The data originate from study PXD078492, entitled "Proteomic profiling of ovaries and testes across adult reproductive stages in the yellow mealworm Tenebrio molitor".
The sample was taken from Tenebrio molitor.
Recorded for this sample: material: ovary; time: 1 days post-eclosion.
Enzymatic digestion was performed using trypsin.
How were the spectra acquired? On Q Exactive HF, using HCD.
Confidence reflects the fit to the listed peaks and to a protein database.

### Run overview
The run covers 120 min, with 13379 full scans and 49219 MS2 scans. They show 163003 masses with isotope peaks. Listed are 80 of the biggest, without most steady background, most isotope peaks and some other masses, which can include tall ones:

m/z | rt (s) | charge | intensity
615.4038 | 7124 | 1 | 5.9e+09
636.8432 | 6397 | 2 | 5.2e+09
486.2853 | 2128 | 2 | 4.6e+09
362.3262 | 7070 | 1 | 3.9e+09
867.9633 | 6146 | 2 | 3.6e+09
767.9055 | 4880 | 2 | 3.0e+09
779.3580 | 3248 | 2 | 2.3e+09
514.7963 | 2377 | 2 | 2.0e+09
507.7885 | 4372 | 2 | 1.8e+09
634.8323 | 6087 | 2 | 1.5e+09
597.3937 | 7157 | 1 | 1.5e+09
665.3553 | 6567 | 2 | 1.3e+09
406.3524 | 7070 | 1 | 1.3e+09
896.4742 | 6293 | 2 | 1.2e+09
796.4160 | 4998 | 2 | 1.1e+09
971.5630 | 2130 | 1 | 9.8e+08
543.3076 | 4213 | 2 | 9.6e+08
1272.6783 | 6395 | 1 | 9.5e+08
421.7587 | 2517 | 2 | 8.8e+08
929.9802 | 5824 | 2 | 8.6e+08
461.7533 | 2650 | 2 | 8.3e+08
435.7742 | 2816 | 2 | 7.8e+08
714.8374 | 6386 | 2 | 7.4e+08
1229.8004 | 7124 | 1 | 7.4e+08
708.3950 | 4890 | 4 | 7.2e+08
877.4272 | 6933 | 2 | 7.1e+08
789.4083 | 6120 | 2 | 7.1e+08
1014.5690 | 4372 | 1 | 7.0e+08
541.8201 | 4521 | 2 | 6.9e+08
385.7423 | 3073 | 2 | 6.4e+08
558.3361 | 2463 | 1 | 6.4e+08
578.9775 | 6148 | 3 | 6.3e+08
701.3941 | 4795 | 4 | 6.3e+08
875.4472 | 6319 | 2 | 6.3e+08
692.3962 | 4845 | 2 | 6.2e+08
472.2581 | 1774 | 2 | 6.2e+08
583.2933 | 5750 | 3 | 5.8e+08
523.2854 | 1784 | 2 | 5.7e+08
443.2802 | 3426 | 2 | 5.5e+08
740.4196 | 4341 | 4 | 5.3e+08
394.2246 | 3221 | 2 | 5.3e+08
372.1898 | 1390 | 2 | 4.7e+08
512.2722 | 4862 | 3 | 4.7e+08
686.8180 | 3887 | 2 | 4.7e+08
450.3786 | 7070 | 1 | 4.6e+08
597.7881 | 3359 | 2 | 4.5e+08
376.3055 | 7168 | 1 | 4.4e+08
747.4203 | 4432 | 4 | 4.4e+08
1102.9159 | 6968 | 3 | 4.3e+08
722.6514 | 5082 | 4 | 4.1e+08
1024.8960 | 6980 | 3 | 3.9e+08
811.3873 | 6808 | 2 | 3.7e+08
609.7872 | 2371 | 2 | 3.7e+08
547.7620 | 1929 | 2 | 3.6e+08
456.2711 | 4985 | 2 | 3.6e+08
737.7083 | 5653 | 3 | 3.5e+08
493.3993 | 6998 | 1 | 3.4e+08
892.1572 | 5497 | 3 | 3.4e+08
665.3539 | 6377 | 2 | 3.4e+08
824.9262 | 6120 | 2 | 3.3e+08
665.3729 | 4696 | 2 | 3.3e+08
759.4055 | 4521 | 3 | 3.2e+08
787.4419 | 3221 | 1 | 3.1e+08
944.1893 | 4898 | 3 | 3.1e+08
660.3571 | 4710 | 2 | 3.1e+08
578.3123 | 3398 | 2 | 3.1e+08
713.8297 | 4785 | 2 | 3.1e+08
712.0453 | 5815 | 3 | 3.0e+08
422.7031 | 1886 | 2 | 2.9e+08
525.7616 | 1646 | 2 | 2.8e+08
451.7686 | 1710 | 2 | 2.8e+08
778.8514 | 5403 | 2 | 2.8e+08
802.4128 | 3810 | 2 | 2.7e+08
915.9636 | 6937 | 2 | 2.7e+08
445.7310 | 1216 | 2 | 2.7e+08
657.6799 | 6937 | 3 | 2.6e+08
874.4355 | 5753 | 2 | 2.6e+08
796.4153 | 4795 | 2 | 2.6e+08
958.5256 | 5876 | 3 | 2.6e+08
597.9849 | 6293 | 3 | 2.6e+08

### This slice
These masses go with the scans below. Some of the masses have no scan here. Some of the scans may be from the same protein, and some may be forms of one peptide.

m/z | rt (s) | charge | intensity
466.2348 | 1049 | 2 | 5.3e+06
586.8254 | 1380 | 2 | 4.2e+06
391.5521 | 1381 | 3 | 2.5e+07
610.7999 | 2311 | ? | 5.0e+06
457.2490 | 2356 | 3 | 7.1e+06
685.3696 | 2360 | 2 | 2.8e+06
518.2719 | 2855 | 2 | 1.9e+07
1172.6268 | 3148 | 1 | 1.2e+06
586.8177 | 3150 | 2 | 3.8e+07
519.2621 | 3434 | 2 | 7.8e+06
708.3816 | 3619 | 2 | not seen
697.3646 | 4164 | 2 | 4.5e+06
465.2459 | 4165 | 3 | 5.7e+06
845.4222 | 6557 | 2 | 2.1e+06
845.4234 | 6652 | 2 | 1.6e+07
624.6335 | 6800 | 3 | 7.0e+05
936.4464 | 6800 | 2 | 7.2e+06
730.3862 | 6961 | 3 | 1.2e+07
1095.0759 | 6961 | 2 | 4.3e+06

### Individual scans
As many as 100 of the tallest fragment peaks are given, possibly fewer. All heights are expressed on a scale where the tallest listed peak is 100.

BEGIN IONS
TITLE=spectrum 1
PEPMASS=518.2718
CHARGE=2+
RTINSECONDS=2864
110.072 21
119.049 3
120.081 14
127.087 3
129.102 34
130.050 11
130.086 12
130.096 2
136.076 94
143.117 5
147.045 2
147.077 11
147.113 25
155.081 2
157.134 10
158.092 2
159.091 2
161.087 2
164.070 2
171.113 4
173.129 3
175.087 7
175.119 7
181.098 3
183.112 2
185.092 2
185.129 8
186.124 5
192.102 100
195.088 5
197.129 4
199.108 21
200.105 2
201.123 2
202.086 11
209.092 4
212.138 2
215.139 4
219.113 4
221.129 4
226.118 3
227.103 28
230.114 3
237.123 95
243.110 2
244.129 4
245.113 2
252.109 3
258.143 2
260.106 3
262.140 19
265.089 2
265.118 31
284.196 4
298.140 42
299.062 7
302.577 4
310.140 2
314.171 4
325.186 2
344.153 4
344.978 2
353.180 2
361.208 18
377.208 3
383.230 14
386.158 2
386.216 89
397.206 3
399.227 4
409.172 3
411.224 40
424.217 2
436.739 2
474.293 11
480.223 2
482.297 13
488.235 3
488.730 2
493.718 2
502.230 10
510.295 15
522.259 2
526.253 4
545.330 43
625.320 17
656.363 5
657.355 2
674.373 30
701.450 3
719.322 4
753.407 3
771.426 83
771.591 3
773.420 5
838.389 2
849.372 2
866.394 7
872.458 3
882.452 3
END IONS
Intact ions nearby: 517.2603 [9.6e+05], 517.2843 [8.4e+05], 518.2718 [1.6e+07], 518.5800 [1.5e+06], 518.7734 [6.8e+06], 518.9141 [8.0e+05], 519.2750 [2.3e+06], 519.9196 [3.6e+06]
Peak assignments: 147.113 -> y1+; 262.140 -> y2+; 361.208 -> y3+; 474.293 -> y4+; 545.330 -> y5+; 674.373 -> y6+; 771.426 -> y7+; 386.216 -> y7++; 436.739 -> y8++; 265.118 -> b2+; 129.102 -> y1-H2O+; 130.086 -> y1-NH3+; 244.129 -> y2-H2O+; 245.113 -> y2-NH3+; 656.363 -> y6-H2O+; 753.407 -> y7-H2O+; 377.208 -> y7-H2O++; 237.123 -> a2+; 157.134 -> internal-AL-CO; 171.113 -> internal-TP-CO; 181.098 -> internal-TP-H2O; 185.129 -> internal-AL; 199.108 -> internal-TP; 209.092 -> internal-PE-H2O; 227.103 -> internal-PE; 284.196 -> internal-ALV; 298.140 -> internal-PEA; 314.171 -> internal-EAL; 399.227 -> internal-ALVD; 411.224 -> internal-PEAL; 510.295 -> internal-PEALV; 625.320 -> internal-PEALVD; 136.076 -> imm. Y
Sequence: YTPEALVDK (very high)

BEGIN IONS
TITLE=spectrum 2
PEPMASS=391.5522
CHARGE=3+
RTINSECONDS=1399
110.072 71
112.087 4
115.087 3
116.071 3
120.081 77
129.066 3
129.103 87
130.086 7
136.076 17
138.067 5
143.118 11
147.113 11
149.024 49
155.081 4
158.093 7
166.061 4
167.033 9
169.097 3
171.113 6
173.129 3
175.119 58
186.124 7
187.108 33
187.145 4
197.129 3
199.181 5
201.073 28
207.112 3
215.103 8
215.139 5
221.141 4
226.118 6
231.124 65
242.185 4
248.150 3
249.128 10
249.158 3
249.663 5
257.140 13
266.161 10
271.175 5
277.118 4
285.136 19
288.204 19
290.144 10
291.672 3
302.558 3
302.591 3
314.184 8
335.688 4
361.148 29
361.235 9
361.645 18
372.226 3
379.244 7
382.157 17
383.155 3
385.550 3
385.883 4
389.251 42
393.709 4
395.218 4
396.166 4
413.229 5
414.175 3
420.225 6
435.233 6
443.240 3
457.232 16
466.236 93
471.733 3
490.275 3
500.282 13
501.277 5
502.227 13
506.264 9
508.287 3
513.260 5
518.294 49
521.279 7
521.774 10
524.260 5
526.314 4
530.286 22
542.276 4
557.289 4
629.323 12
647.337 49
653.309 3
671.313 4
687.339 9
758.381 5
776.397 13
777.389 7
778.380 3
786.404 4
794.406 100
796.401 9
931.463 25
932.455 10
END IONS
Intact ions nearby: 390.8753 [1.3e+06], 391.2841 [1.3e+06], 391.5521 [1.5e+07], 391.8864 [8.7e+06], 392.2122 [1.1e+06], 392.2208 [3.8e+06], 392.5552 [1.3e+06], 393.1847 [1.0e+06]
Peak assignments: 175.119 -> y1+; 288.204 -> y2+; 389.251 -> y3+; 518.294 -> y4+; 647.337 -> y5+; 794.406 -> y6+; 931.463 -> y7+; 466.236 -> y7++; 530.286 -> y8++; 242.185 -> b2+; 379.244 -> b3+; 526.314 -> b4+; 158.093 -> y1-NH3+; 271.175 -> y2-NH3+; 372.226 -> y3-NH3+; 186.124 -> y3-H2O++; 500.282 -> y4-H2O+; 629.323 -> y5-H2O+; 776.397 -> y6-H2O+; 457.232 -> y7-H2O++; 521.279 -> y8-H2O++; 521.774 -> y8-NH3++; 361.235 -> b3-H2O+; 385.550 -> prec-H2O+++; 187.145 -> internal-TL-CO; 197.129 -> internal-TL-H2O; 215.139 -> internal-TL; 257.140 -> internal-HF-CO; 266.161 -> internal-KH; 277.118 -> internal-FE; 285.136 -> internal-HF; 396.166 -> internal-HFE-H2O; 413.229 -> internal-KHF; 414.175 -> internal-HFE; 542.276 -> internal-KHFE; 110.072 -> imm. H; 112.087 -> imm. R-NH3; 120.081 -> imm. F; 385.883 -> prec-H2O+++ isotope
Sequence: IKHFEETLR (very high)

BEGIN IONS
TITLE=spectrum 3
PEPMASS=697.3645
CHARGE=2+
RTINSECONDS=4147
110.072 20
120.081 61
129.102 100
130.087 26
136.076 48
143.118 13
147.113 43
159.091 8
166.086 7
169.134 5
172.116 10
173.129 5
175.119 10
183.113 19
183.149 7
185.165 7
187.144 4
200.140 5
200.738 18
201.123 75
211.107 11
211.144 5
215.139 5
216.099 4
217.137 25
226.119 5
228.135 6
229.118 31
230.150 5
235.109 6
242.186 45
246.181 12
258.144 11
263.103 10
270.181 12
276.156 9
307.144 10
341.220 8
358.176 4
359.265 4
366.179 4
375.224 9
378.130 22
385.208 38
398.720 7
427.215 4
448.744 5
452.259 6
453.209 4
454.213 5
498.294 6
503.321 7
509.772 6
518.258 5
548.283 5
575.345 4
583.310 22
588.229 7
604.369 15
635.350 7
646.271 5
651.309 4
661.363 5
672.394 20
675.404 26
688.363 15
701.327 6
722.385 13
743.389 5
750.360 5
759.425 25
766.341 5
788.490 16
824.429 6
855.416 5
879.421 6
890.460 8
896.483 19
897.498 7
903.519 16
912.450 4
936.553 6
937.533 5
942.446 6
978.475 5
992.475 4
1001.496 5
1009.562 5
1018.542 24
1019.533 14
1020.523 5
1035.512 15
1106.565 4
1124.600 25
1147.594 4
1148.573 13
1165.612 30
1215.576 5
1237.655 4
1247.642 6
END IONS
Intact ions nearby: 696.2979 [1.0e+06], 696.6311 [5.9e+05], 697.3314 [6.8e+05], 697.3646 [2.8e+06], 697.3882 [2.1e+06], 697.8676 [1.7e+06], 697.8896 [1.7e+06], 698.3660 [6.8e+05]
Peak assignments: 147.113 -> y1+; 276.156 -> y2+; 375.224 -> y3+; 503.321 -> y4+; 604.369 -> y5+; 675.404 -> y6+; 788.490 -> y7+; 903.519 -> y8+; 452.259 -> y8++; 1018.542 -> y9+; 509.772 -> y9++; 1165.612 -> y10+; 583.310 -> y10++; 229.118 -> b2+; 129.102 -> y1-H2O+; 130.087 -> y1-NH3+; 258.144 -> y2-H2O+; 1147.594 -> y10-H2O+; 1148.573 -> y10-NH3+; 1247.642 -> y11-NH3+; 211.107 -> b2-H2O+; 358.176 -> b3-H2O+; 588.229 -> b5-H2O+; 1001.496 -> b9-H2O+; 201.123 -> a2+; 688.363 -> prec-H2O++; 378.130 -> internal-FDD; 120.081 -> imm. F
Sequence: EVFDDLATKVEK (very high)

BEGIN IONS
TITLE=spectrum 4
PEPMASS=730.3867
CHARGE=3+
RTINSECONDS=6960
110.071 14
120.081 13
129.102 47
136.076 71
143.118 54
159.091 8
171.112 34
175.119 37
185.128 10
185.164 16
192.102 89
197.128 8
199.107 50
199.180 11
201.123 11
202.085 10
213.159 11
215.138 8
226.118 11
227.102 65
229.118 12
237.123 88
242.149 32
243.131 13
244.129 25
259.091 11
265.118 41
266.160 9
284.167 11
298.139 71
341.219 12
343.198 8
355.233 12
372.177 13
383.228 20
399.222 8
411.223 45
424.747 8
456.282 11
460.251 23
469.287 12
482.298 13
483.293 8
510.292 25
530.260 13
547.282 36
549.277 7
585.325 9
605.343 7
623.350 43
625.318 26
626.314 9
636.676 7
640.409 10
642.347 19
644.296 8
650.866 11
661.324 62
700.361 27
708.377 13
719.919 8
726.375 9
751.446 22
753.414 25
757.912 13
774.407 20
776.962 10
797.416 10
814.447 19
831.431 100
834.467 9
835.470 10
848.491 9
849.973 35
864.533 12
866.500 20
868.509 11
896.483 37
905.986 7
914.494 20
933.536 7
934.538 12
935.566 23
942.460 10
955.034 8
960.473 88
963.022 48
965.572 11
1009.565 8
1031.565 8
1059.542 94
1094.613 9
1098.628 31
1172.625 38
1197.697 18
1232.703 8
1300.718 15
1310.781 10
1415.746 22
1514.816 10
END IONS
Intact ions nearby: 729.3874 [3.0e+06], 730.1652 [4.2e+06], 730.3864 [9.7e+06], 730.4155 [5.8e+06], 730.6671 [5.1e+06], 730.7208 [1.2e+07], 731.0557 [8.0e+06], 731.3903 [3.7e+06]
Against scan 1, this peptide measures about 1153.61 Da heavier. Recurring here: scan 1's b2+. Moved by the same mass, divided by the ion's charge: scan 1's y1+ to 1300.718 (y12+ here), y3+ to 1514.816 (y14+ here), y7++ to 963.022 (y18++ here).
Peak assignments: 175.119 -> y1+; 460.251 -> y4+; 547.282 -> y5+; 661.324 -> y6+; 831.431 -> y8+; 960.473 -> y9+; 1059.542 -> y10+; 1172.625 -> y11+; 1300.718 -> y12+; 650.866 -> y12++; 1514.816 -> y14+; 757.912 -> y14++; 814.447 -> y15++; 849.973 -> y16++; 914.494 -> y17++; 963.022 -> y18++; 265.118 -> b2+; 774.407 -> b7+; 1415.746 -> b13+; 708.377 -> b13++; 530.260 -> y5-NH3+; 644.296 -> y6-NH3+; 942.460 -> y9-H2O+; 642.347 -> y12-NH3++; 905.986 -> y17-NH3++; 237.123 -> a2+; 143.118 -> internal-GL-CO; 171.112 -> internal-GL; 185.128 -> internal-AL; 185.164 -> internal-LV-CO; 199.107 -> internal-TP; 201.123 -> internal-VE-CO; 213.159 -> internal-LV; 227.102 -> internal-PE; 229.118 -> internal-VE; 244.129 -> internal-DK; 298.139 -> internal-PEA; 343.198 -> internal-VDK; 399.222 -> internal-ALVD; 411.223 -> internal-PEAL; 456.282 -> internal-LVDK; 510.292 -> internal-PEALV; 625.318 -> internal-PEALVD; 136.076 -> imm. Y
Sequence: YTPEALVDKIVEGLNSGLDR (very high)

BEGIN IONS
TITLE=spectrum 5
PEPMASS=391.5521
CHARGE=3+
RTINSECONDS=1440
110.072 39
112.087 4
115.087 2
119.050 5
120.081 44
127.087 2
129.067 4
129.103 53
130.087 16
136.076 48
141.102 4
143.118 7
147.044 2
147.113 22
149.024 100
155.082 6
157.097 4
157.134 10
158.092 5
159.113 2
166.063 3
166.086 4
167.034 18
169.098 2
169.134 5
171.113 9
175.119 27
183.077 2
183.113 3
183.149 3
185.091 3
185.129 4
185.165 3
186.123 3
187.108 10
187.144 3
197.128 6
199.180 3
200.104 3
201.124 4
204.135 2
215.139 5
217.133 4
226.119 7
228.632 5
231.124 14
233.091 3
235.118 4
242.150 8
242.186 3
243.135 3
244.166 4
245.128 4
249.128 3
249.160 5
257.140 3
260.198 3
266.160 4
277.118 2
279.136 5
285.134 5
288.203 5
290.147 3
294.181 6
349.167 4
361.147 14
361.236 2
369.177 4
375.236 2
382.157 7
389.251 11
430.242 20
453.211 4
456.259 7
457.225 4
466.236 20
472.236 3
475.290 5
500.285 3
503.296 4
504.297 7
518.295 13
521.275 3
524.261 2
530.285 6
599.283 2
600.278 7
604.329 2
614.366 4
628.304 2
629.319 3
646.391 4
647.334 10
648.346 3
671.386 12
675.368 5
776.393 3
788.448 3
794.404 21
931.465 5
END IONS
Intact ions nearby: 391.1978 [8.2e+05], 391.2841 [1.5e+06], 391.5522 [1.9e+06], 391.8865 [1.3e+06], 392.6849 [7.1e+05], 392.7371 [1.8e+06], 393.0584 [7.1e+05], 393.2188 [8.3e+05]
Same precursor as scan 2. Shared peaks include that scan's y2+, y3+, y4+, y5+, y6+, y7+, y7++ and y8++.
Peak assignments: 175.119 -> y1+; 288.203 -> y2+; 389.251 -> y3+; 518.295 -> y4+; 647.334 -> y5+; 794.404 -> y6+; 931.465 -> y7+; 466.236 -> y7++; 530.285 -> y8++; 242.186 -> b2+; 158.092 -> y1-NH3+; 186.123 -> y3-H2O++; 500.285 -> y4-H2O+; 776.393 -> y6-H2O+; 521.275 -> y8-H2O++; 361.236 -> b3-H2O+; 110.072 -> imm. H; 112.087 -> imm. R-NH3; 120.081 -> imm. F
Sequence: IKHFEETLR (very high)

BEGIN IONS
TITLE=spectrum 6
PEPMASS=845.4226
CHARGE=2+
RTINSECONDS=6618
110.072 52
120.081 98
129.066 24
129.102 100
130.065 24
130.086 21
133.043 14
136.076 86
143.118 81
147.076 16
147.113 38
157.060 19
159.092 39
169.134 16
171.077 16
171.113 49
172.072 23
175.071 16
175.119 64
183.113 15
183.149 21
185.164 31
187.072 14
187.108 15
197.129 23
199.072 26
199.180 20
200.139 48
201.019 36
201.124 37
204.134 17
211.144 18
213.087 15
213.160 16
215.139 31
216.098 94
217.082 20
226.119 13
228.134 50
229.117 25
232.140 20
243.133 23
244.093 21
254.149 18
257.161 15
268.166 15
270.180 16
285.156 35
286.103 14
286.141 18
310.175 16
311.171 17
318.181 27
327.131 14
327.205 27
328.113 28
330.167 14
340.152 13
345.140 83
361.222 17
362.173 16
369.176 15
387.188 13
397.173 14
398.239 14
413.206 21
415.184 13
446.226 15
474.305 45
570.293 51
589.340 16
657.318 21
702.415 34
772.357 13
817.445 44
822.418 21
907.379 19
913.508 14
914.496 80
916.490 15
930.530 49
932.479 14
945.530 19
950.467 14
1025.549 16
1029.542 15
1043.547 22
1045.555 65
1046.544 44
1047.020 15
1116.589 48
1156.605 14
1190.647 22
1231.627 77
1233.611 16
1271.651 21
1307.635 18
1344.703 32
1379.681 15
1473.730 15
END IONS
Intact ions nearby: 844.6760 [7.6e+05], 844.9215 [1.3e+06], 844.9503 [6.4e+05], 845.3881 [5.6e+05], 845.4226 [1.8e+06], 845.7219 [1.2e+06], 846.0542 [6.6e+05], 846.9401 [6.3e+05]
Peak assignments: 175.119 -> y1+; 361.222 -> y3+; 474.305 -> y4+; 589.340 -> y5+; 702.415 -> y6+; 817.445 -> y7+; 930.530 -> y8+; 1045.555 -> y9+; 1116.589 -> y10+; 1231.627 -> y11+; 1344.703 -> y12+; 1473.730 -> y13+; 216.098 -> b2+; 345.140 -> b3+; 257.161 -> y2-NH3+; 913.508 -> y8-NH3+; 199.072 -> b2-NH3+; 327.131 -> b3-H2O+; 328.113 -> b3-NH3+; 415.184 -> internal-LDAD
Sequence: TNELDADLDLDLSVR at M+1 (very high)

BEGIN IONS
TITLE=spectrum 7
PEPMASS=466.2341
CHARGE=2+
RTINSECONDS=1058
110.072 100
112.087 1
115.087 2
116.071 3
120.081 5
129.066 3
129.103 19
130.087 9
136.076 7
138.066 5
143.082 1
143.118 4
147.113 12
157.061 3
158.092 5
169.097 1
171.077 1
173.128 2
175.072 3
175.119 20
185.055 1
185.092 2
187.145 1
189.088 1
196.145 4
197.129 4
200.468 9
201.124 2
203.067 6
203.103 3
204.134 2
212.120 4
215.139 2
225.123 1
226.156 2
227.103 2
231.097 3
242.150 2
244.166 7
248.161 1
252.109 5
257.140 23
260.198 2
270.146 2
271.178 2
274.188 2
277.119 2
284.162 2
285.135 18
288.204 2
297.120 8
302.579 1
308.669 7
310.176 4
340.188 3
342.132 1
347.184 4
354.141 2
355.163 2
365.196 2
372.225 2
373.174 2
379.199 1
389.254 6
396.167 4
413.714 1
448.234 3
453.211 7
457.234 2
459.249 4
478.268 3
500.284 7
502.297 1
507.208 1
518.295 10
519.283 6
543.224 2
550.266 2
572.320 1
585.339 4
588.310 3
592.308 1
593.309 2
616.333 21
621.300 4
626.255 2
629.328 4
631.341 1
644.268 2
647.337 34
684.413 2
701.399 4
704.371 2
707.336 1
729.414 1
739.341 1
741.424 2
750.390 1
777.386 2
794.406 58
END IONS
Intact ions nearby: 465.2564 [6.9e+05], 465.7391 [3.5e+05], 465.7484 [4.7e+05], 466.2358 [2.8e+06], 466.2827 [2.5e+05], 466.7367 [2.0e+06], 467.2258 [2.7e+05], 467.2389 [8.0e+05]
Against scan 5, this peptide measures about 241.18 Da lighter. Shared peaks include that scan's y1+, y2+, y3+, y4+, y5+ and y6+.
Peak assignments: 175.119 -> y1+; 288.204 -> y2+; 389.254 -> y3+; 518.295 -> y4+; 647.337 -> y5+; 794.406 -> y6+; 285.135 -> b2+; 543.224 -> b4+; 644.268 -> b5+; 158.092 -> y1-NH3+; 271.178 -> y2-NH3+; 372.225 -> y3-NH3+; 500.284 -> y4-H2O+; 629.328 -> y5-H2O+; 777.386 -> y6-NH3+; 396.167 -> b3-H2O+; 626.255 -> b5-H2O+; 739.341 -> b6-H2O+; 257.140 -> a2+; 457.234 -> prec-H2O++; 187.145 -> internal-TL-CO; 197.129 -> internal-TL-H2O; 203.103 -> internal-ET-CO; 215.139 -> internal-TL; 231.097 -> internal-ET; 277.119 -> internal-FE; 507.208 -> internal-FEET; 110.072 -> imm. H; 112.087 -> imm. R-NH3; 120.081 -> imm. F
Sequence: HFEETLR (very high)

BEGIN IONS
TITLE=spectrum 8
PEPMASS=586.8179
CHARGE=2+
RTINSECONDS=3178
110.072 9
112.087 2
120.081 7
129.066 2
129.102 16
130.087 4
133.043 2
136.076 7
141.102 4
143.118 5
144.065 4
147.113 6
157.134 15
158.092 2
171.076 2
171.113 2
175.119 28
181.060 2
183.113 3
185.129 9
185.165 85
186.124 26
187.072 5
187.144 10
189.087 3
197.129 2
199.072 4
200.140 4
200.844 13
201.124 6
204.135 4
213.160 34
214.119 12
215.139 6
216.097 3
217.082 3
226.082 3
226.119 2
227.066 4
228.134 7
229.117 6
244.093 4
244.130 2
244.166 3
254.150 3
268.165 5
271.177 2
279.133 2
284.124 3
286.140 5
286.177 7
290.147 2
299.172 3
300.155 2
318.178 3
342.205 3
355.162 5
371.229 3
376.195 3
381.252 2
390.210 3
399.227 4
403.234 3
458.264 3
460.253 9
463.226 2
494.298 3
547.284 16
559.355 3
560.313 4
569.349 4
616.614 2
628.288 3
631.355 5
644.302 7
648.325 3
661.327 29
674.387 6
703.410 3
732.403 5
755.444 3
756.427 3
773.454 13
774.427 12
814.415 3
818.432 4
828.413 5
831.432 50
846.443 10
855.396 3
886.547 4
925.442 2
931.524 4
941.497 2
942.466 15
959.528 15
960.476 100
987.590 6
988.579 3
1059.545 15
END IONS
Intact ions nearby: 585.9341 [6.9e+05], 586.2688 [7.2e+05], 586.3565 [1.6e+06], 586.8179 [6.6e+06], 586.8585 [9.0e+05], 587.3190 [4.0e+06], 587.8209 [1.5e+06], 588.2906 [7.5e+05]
Compared with scan 4, the neutral mass is about 1016.52 Da lighter. The peaks in common include that scan's y1+, y4+, y5+, y6+, y8+, y9+ and y10+. Moved by the same mass: scan 4's b13+ to 399.227 (b4+ here).
Peak assignments: 175.119 -> y1+; 290.147 -> y2+; 403.234 -> y3+; 460.253 -> y4+; 547.284 -> y5+; 661.327 -> y6+; 831.432 -> y8+; 960.476 -> y9+; 1059.545 -> y10+; 213.160 -> b2+; 342.205 -> b3+; 399.227 -> b4+; 158.092 -> y1-NH3+; 644.302 -> y6-NH3+; 814.415 -> y8-NH3+; 942.466 -> y9-H2O+; 494.298 -> b5-H2O+; 185.165 -> a2+; 371.229 -> a4+; 143.118 -> internal-GL-CO; 171.113 -> internal-GL; 187.072 -> internal-EG; 200.140 -> internal-LN-CO; 201.124 -> internal-VE-CO; 228.134 -> internal-LN; 229.117 -> internal-VE; 286.140 -> internal-VEG; 300.155 -> internal-EGL; 112.087 -> imm. R-NH3
Sequence: IVEGLNSGLDR (very high)

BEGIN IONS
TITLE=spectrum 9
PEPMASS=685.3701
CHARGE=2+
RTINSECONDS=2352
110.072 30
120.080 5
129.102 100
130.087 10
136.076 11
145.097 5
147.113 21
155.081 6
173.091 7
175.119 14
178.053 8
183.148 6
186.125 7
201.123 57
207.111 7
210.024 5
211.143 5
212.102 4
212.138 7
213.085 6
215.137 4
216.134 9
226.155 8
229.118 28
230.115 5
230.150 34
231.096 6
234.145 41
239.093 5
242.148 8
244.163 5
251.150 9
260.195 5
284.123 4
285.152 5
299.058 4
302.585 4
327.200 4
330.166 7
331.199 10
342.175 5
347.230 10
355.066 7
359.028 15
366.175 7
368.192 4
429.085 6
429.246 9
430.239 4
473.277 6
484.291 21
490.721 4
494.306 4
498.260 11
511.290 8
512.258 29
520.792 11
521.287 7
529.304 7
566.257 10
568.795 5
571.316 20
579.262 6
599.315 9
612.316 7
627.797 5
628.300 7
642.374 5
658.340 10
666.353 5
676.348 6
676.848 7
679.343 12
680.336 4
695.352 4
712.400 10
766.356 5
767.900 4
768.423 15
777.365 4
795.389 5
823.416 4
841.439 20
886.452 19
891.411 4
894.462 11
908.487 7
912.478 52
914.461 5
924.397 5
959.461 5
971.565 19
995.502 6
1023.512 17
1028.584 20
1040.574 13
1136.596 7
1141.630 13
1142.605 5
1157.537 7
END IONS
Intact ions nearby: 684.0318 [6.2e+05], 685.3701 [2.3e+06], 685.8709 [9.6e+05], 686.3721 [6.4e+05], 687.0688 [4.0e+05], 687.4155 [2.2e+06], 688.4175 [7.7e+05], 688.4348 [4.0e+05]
Peak assignments: 147.113 -> y1+; 234.145 -> y2+; 347.230 -> y3+; 484.291 -> y4+; 599.315 -> y5+; 712.400 -> y6+; 841.439 -> y7+; 912.478 -> y8+; 1040.574 -> y9+; 520.792 -> y9++; 1141.630 -> y10+; 571.316 -> y10++; 229.118 -> b2+; 330.166 -> b3+; 529.304 -> b5+; 658.340 -> b6+; 886.452 -> b8+; 1023.512 -> b9+; 512.258 -> b9++; 1136.596 -> b10+; 568.795 -> b10++; 612.316 -> b11++; 129.102 -> y1-H2O+; 130.087 -> y1-NH3+; 216.134 -> y2-H2O+; 894.462 -> y8-H2O+; 511.290 -> b5-H2O+; 201.123 -> a2+; 676.848 -> prec-NH3++; 212.138 -> internal-TK-H2O; 215.137 -> internal-IT; 230.150 -> internal-TK; 251.150 -> internal-HI; 366.175 -> internal-IDH; 110.072 -> imm. H
Sequence: DITKAEIDHISK (very high)

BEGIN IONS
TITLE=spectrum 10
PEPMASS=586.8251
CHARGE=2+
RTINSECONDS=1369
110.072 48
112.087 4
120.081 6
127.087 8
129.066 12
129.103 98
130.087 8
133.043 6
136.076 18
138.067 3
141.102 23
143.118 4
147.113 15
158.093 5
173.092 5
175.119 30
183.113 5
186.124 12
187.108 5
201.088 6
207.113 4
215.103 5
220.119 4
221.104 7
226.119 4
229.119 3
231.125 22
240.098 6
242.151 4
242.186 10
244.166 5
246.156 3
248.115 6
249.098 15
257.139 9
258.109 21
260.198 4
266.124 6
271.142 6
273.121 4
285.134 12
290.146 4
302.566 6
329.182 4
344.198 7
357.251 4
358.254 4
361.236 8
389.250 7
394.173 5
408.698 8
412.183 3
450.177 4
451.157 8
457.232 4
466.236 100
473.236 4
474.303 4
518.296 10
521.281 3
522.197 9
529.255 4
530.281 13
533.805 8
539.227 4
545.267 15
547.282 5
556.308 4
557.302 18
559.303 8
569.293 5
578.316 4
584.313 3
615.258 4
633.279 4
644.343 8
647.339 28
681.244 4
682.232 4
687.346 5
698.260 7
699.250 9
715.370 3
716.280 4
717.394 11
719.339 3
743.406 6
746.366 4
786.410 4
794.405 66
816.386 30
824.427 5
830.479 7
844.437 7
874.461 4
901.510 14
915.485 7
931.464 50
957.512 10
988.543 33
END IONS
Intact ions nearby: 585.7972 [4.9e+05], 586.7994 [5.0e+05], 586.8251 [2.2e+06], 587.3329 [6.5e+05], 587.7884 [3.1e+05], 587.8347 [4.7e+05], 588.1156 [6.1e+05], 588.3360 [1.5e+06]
The same neutral mass as scan 2, in a different charge state. Shared peaks include that scan's y1+, y3+, y4+, y5+, y6+, y7+, y7++ and y8++.
Peak assignments: 175.119 -> y1+; 389.250 -> y3+; 518.296 -> y4+; 647.339 -> y5+; 794.405 -> y6+; 931.464 -> y7+; 466.236 -> y7++; 530.281 -> y8++; 242.186 -> b2+; 158.093 -> y1-NH3+; 457.232 -> y7-H2O++; 521.281 -> y8-H2O++; 361.236 -> b3-H2O+; 578.316 -> prec-NH3++; 110.072 -> imm. H; 112.087 -> imm. R-NH3; 120.081 -> imm. F
Sequence: IKHFEETLR (very high)

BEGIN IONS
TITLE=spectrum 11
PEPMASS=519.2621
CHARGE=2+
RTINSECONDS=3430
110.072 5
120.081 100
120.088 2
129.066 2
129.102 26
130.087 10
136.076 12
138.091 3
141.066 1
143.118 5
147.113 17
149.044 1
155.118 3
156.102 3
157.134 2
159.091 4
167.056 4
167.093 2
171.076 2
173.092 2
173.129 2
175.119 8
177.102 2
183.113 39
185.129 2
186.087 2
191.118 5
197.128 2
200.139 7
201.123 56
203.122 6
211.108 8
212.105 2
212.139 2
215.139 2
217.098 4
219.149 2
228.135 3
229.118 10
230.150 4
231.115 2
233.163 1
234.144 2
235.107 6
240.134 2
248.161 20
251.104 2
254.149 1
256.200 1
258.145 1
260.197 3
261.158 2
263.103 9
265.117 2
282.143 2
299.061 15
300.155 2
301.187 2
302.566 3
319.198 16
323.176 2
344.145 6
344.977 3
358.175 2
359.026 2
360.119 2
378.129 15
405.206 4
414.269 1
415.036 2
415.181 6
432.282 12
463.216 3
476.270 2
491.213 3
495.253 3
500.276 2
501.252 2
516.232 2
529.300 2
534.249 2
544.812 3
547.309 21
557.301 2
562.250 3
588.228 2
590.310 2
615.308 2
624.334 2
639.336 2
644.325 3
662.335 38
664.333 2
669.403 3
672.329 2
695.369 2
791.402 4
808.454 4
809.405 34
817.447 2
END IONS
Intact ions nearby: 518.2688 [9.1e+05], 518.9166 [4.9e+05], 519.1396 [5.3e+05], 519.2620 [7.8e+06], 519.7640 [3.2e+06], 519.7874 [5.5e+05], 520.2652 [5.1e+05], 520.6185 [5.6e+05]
Compared with scan 3, the neutral mass is about 356.20 Da lighter. Shared peaks include scan 3's b2+ and y1+. Moved by the same mass: scan 3's y5+ to 248.161 (y2+ here), y6+ to 319.198 (y3+ here), y7+ to 432.282 (y4+ here), y8+ to 547.309 (y5+ here), y9+ to 662.335 (y6+ here).
Peak assignments: 147.113 -> y1+; 248.161 -> y2+; 319.198 -> y3+; 432.282 -> y4+; 547.309 -> y5+; 662.335 -> y6+; 809.405 -> y7+; 405.206 -> y7++; 229.118 -> b2+; 491.213 -> b4+; 129.102 -> y1-H2O+; 130.087 -> y1-NH3+; 230.150 -> y2-H2O+; 301.187 -> y3-H2O+; 414.269 -> y4-H2O+; 529.300 -> y5-H2O+; 644.325 -> y6-H2O+; 211.108 -> b2-H2O+; 358.175 -> b3-H2O+; 588.228 -> b5-H2O+; 201.123 -> a2+; 463.216 -> a4+; 157.134 -> internal-LA-CO; 173.092 -> internal-AT; 185.129 -> internal-LA; 235.107 -> internal-FD-CO; 263.103 -> internal-FD; 300.155 -> internal-DLA; 344.145 -> internal-DDL; 378.129 -> internal-FDD; 415.181 -> internal-DDLA; 120.081 -> imm. F
Sequence: EVFDDLATK (very high)

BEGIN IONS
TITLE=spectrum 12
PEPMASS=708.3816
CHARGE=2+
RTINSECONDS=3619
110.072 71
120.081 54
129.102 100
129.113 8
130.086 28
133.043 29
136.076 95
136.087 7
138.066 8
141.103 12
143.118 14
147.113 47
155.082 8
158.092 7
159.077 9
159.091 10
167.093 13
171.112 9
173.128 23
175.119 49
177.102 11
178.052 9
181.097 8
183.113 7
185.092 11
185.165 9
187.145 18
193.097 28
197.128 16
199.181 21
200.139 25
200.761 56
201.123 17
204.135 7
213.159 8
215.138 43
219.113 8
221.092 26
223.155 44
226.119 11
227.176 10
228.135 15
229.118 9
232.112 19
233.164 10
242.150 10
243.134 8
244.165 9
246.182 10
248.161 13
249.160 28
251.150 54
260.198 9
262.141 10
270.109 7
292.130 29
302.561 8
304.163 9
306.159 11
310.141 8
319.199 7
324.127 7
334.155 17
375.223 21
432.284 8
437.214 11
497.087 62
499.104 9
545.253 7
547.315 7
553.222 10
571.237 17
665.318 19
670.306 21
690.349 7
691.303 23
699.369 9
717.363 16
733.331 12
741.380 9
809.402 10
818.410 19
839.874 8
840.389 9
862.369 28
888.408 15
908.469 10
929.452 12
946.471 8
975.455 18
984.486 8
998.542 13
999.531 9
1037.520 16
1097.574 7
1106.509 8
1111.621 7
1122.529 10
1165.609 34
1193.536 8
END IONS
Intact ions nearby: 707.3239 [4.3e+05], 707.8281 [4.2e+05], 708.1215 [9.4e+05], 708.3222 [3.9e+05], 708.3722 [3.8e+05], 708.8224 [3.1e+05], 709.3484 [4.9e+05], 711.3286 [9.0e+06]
Compared with scan 11, the neutral mass is about 378.24 Da heavier. Shared peaks include that scan's y1+, y2+, y3+, y4+, y5+ and y7+.
Peak assignments: 147.113 -> y1+; 248.161 -> y2+; 319.199 -> y3+; 432.284 -> y4+; 547.315 -> y5+; 809.402 -> y7+; 908.469 -> y8+; 1037.520 -> y9+; 1165.609 -> y10+; 251.150 -> b2+; 984.486 -> b8+; 1097.574 -> b9+; 129.102 -> y1-H2O+; 130.086 -> y1-NH3+; 223.155 -> a2+; 699.369 -> prec-H2O++; 110.072 -> imm. H; 120.081 -> imm. F
Sequence: HLKEVFDDLATK (very high)

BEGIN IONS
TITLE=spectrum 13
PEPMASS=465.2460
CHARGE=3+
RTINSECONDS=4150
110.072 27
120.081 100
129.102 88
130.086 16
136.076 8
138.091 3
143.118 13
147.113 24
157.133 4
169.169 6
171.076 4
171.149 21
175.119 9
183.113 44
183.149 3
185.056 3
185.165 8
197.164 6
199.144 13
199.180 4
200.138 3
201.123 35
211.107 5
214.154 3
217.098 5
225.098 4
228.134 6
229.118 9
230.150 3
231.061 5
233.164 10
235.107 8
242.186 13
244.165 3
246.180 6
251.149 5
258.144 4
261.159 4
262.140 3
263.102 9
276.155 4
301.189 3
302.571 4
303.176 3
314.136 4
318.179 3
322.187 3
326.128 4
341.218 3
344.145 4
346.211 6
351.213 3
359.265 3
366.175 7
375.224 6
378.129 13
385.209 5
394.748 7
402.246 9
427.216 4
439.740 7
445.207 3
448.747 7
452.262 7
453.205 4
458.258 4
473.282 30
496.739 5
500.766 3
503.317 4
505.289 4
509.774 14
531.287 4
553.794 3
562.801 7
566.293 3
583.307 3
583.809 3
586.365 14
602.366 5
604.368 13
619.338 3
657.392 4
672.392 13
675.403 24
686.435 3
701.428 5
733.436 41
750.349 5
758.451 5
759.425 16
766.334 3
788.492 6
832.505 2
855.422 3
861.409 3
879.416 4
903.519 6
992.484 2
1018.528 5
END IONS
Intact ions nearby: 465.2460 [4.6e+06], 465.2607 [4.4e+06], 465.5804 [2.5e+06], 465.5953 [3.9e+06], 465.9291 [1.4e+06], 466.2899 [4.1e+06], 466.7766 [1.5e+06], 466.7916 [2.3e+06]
Same neutral mass as scan 3, at another charge and at about the same time. Shared peaks include scan 3's y5+, y6+, y7+, y8+, y8++, y9+, y9++ and y10++.
Peak assignments: 147.113 -> y1+; 276.155 -> y2+; 375.224 -> y3+; 503.317 -> y4+; 604.368 -> y5+; 675.403 -> y6+; 788.492 -> y7+; 394.748 -> y7++; 903.519 -> y8+; 452.262 -> y8++; 1018.528 -> y9+; 509.774 -> y9++; 583.307 -> y10++; 229.118 -> b2+; 129.102 -> y1-H2O+; 130.086 -> y1-NH3+; 258.144 -> y2-H2O+; 657.392 -> y6-H2O+; 500.766 -> y9-H2O++; 211.107 -> b2-H2O+; 201.123 -> a2+; 301.189 -> internal-ATK; 344.145 -> internal-DDL; 378.129 -> internal-FDD; 458.258 -> internal-TKVE; 120.081 -> imm. F; 583.809 -> y10++ isotope
Sequence: EVFDDLATKVEK (very high)

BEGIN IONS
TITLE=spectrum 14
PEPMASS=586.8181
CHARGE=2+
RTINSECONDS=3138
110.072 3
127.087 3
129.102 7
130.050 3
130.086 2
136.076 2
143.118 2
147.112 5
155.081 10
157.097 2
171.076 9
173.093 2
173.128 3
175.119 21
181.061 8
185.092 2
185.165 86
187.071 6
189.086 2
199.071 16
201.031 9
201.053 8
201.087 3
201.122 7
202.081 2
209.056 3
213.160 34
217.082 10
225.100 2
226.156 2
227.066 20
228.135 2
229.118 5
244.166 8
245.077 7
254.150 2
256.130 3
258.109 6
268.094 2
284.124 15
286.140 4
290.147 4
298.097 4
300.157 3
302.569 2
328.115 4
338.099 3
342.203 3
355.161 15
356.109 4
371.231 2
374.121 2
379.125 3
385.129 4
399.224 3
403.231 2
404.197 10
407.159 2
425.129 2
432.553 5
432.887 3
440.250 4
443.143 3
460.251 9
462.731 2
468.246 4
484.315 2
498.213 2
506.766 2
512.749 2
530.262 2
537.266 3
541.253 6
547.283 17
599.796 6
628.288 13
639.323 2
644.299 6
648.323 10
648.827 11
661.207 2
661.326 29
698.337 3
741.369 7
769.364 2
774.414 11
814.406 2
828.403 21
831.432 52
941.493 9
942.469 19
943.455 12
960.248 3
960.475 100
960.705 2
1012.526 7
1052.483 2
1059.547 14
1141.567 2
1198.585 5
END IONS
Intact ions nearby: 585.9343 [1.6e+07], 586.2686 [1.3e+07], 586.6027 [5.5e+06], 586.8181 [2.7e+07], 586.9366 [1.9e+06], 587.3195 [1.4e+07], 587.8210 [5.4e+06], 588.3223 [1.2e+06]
Same precursor as scan 8. Recurring here: scan 8's y2+, y3+, y4+, y5+, y6+, y8+, y9+ and y10+.
Peak assignments: 175.119 -> y1+; 290.147 -> y2+; 403.231 -> y3+; 460.251 -> y4+; 547.283 -> y5+; 661.326 -> y6+; 774.414 -> y7+; 831.432 -> y8+; 960.475 -> y9+; 1059.547 -> y10+; 213.160 -> b2+; 342.203 -> b3+; 399.224 -> b4+; 530.262 -> y5-NH3+; 644.299 -> y6-NH3+; 814.406 -> y8-NH3+; 942.469 -> y9-H2O+; 943.455 -> y9-NH3+; 185.165 -> a2+; 371.231 -> a4+; 187.071 -> internal-EG; 201.122 -> internal-VE-CO; 202.081 -> internal-NS; 228.135 -> internal-LN; 229.118 -> internal-VE; 286.140 -> internal-VEG; 300.157 -> internal-EGL
Sequence: IVEGLNSGLDR (very high)

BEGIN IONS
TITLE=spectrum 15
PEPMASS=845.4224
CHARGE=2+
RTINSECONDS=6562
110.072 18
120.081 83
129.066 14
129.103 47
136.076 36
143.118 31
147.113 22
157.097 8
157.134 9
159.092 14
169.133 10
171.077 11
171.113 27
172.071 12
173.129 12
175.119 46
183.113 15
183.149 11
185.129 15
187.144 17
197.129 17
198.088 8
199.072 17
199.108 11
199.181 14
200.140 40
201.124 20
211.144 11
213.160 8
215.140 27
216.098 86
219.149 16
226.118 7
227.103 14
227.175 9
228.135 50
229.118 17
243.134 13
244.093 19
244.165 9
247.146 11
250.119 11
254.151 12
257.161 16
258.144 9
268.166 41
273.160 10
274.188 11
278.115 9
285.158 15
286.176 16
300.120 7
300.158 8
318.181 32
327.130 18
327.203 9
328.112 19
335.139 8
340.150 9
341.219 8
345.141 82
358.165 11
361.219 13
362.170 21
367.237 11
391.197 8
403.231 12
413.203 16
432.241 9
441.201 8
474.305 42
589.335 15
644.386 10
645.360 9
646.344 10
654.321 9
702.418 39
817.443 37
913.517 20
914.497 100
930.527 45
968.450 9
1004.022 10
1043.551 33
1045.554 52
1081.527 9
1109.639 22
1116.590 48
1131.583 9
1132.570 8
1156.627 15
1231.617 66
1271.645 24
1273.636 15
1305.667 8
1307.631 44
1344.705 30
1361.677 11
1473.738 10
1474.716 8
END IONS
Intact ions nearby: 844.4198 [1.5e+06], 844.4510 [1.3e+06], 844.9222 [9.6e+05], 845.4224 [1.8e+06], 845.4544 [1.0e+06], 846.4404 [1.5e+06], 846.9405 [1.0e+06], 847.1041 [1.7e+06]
Peak assignments: 175.119 -> y1+; 274.188 -> y2+; 361.219 -> y3+; 474.305 -> y4+; 589.335 -> y5+; 702.418 -> y6+; 817.443 -> y7+; 930.527 -> y8+; 1045.554 -> y9+; 1116.590 -> y10+; 1231.617 -> y11+; 1344.705 -> y12+; 1473.738 -> y13+; 216.098 -> b2+; 345.141 -> b3+; 257.161 -> y2-NH3+; 198.088 -> b2-H2O+; 199.072 -> b2-NH3+; 327.130 -> b3-H2O+; 328.112 -> b3-NH3+; 441.201 -> b4-NH3+; 300.158 -> internal-LDA
Sequence: TNELDADLDLDLSVR at M+1 (very high)

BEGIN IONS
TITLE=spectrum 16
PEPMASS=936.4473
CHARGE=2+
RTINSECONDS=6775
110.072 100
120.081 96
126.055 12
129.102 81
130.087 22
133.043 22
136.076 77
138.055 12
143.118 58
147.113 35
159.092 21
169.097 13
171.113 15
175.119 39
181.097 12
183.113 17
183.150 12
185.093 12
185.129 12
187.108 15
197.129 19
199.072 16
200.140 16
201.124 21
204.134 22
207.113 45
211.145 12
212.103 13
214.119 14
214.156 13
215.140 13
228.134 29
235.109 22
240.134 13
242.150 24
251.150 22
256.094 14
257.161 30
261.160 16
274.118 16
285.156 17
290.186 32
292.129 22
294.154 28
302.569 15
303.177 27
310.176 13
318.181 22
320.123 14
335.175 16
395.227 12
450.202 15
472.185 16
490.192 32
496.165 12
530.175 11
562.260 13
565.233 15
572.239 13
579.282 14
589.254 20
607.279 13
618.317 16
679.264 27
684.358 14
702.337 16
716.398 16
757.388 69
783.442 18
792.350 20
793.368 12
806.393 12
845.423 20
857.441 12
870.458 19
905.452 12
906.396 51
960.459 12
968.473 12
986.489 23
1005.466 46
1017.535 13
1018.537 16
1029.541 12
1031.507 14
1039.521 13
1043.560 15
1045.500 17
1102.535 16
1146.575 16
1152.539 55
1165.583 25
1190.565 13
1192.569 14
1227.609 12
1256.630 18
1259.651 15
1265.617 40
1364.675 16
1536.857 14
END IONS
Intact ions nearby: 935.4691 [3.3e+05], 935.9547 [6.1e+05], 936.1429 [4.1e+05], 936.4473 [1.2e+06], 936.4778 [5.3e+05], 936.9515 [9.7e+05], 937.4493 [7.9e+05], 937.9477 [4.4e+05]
Peak assignments: 147.113 -> y1+; 204.134 -> y2+; 335.175 -> y3+; 450.202 -> y4+; 565.233 -> y5+; 679.264 -> y6+; 792.350 -> y7+; 906.396 -> y8+; 1005.466 -> y9+; 1152.539 -> y10+; 1265.617 -> y11+; 1364.675 -> y12+; 235.109 -> b2+; 292.129 -> b3+; 607.279 -> b6+; 129.102 -> y1-H2O+; 130.087 -> y1-NH3+; 187.108 -> y2-NH3+; 274.118 -> b3-H2O+; 490.192 -> b5-H2O+; 589.254 -> b6-H2O+; 702.337 -> b7-H2O+; 207.113 -> a2+; 120.081 -> imm. F
Sequence: SFGSEVLFVNLNDDMGK (very high)

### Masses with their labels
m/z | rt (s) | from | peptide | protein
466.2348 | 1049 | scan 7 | HFEETLR | Apolipophorin (A0A8J6LD42)
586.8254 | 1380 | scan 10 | IKHFEETLR | Apolipophorin (A0A8J6LD42)
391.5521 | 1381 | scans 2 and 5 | IKHFEETLR | Apolipophorin (A0A8J6LD42)
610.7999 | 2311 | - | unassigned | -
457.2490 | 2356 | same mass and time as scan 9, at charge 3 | DITKAEIDHISK | Apolipophorin (A0A8J6LD42)
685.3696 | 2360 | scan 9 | DITKAEIDHISK | Apolipophorin (A0A8J6LD42)
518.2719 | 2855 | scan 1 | YTPEALVDK | Apolipophorin (A0A8J6LD42)
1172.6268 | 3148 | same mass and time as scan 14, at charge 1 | IVEGLNSGLDR | Apolipophorin (A0A8J6LD42)
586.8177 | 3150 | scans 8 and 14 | IVEGLNSGLDR | Apolipophorin (A0A8J6LD42)
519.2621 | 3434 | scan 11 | EVFDDLATK | Apolipophorin (A0A8J6LD42)
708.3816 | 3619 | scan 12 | HLKEVFDDLATK | Apolipophorin (A0A8J6LD42)
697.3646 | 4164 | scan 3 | EVFDDLATKVEK | Apolipophorin (A0A8J6LD42)
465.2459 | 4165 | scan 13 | EVFDDLATKVEK | Apolipophorin (A0A8J6LD42)
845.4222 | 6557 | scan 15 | TNELDADLDLDLSVR at M+1 | Apolipophorin (A0A8J6LD42)
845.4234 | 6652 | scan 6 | TNELDADLDLDLSVR at M+1 | Apolipophorin (A0A8J6LD42)
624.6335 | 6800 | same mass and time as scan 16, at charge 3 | SFGSEVLFVNLNDDMGK | Apolipophorin (A0A8J6LD42)
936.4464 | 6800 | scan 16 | SFGSEVLFVNLNDDMGK | Apolipophorin (A0A8J6LD42)
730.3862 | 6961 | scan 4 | YTPEALVDKIVEGLNSGLDR | Apolipophorin (A0A8J6LD42)
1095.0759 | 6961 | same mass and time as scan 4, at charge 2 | YTPEALVDKIVEGLNSGLDR | Apolipophorin (A0A8J6LD42)

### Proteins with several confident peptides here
- Scans 1, 2, 3, 4, 5, 6, 7, 8, 9, 10, 11, 12, 13, 14, 15 and 16: 11 peptides of Apolipophorin (GEV33_014302, A0A8J6LD42). These scans cover residues 697-711, 718-729 and 735-795 of its 3355 residues.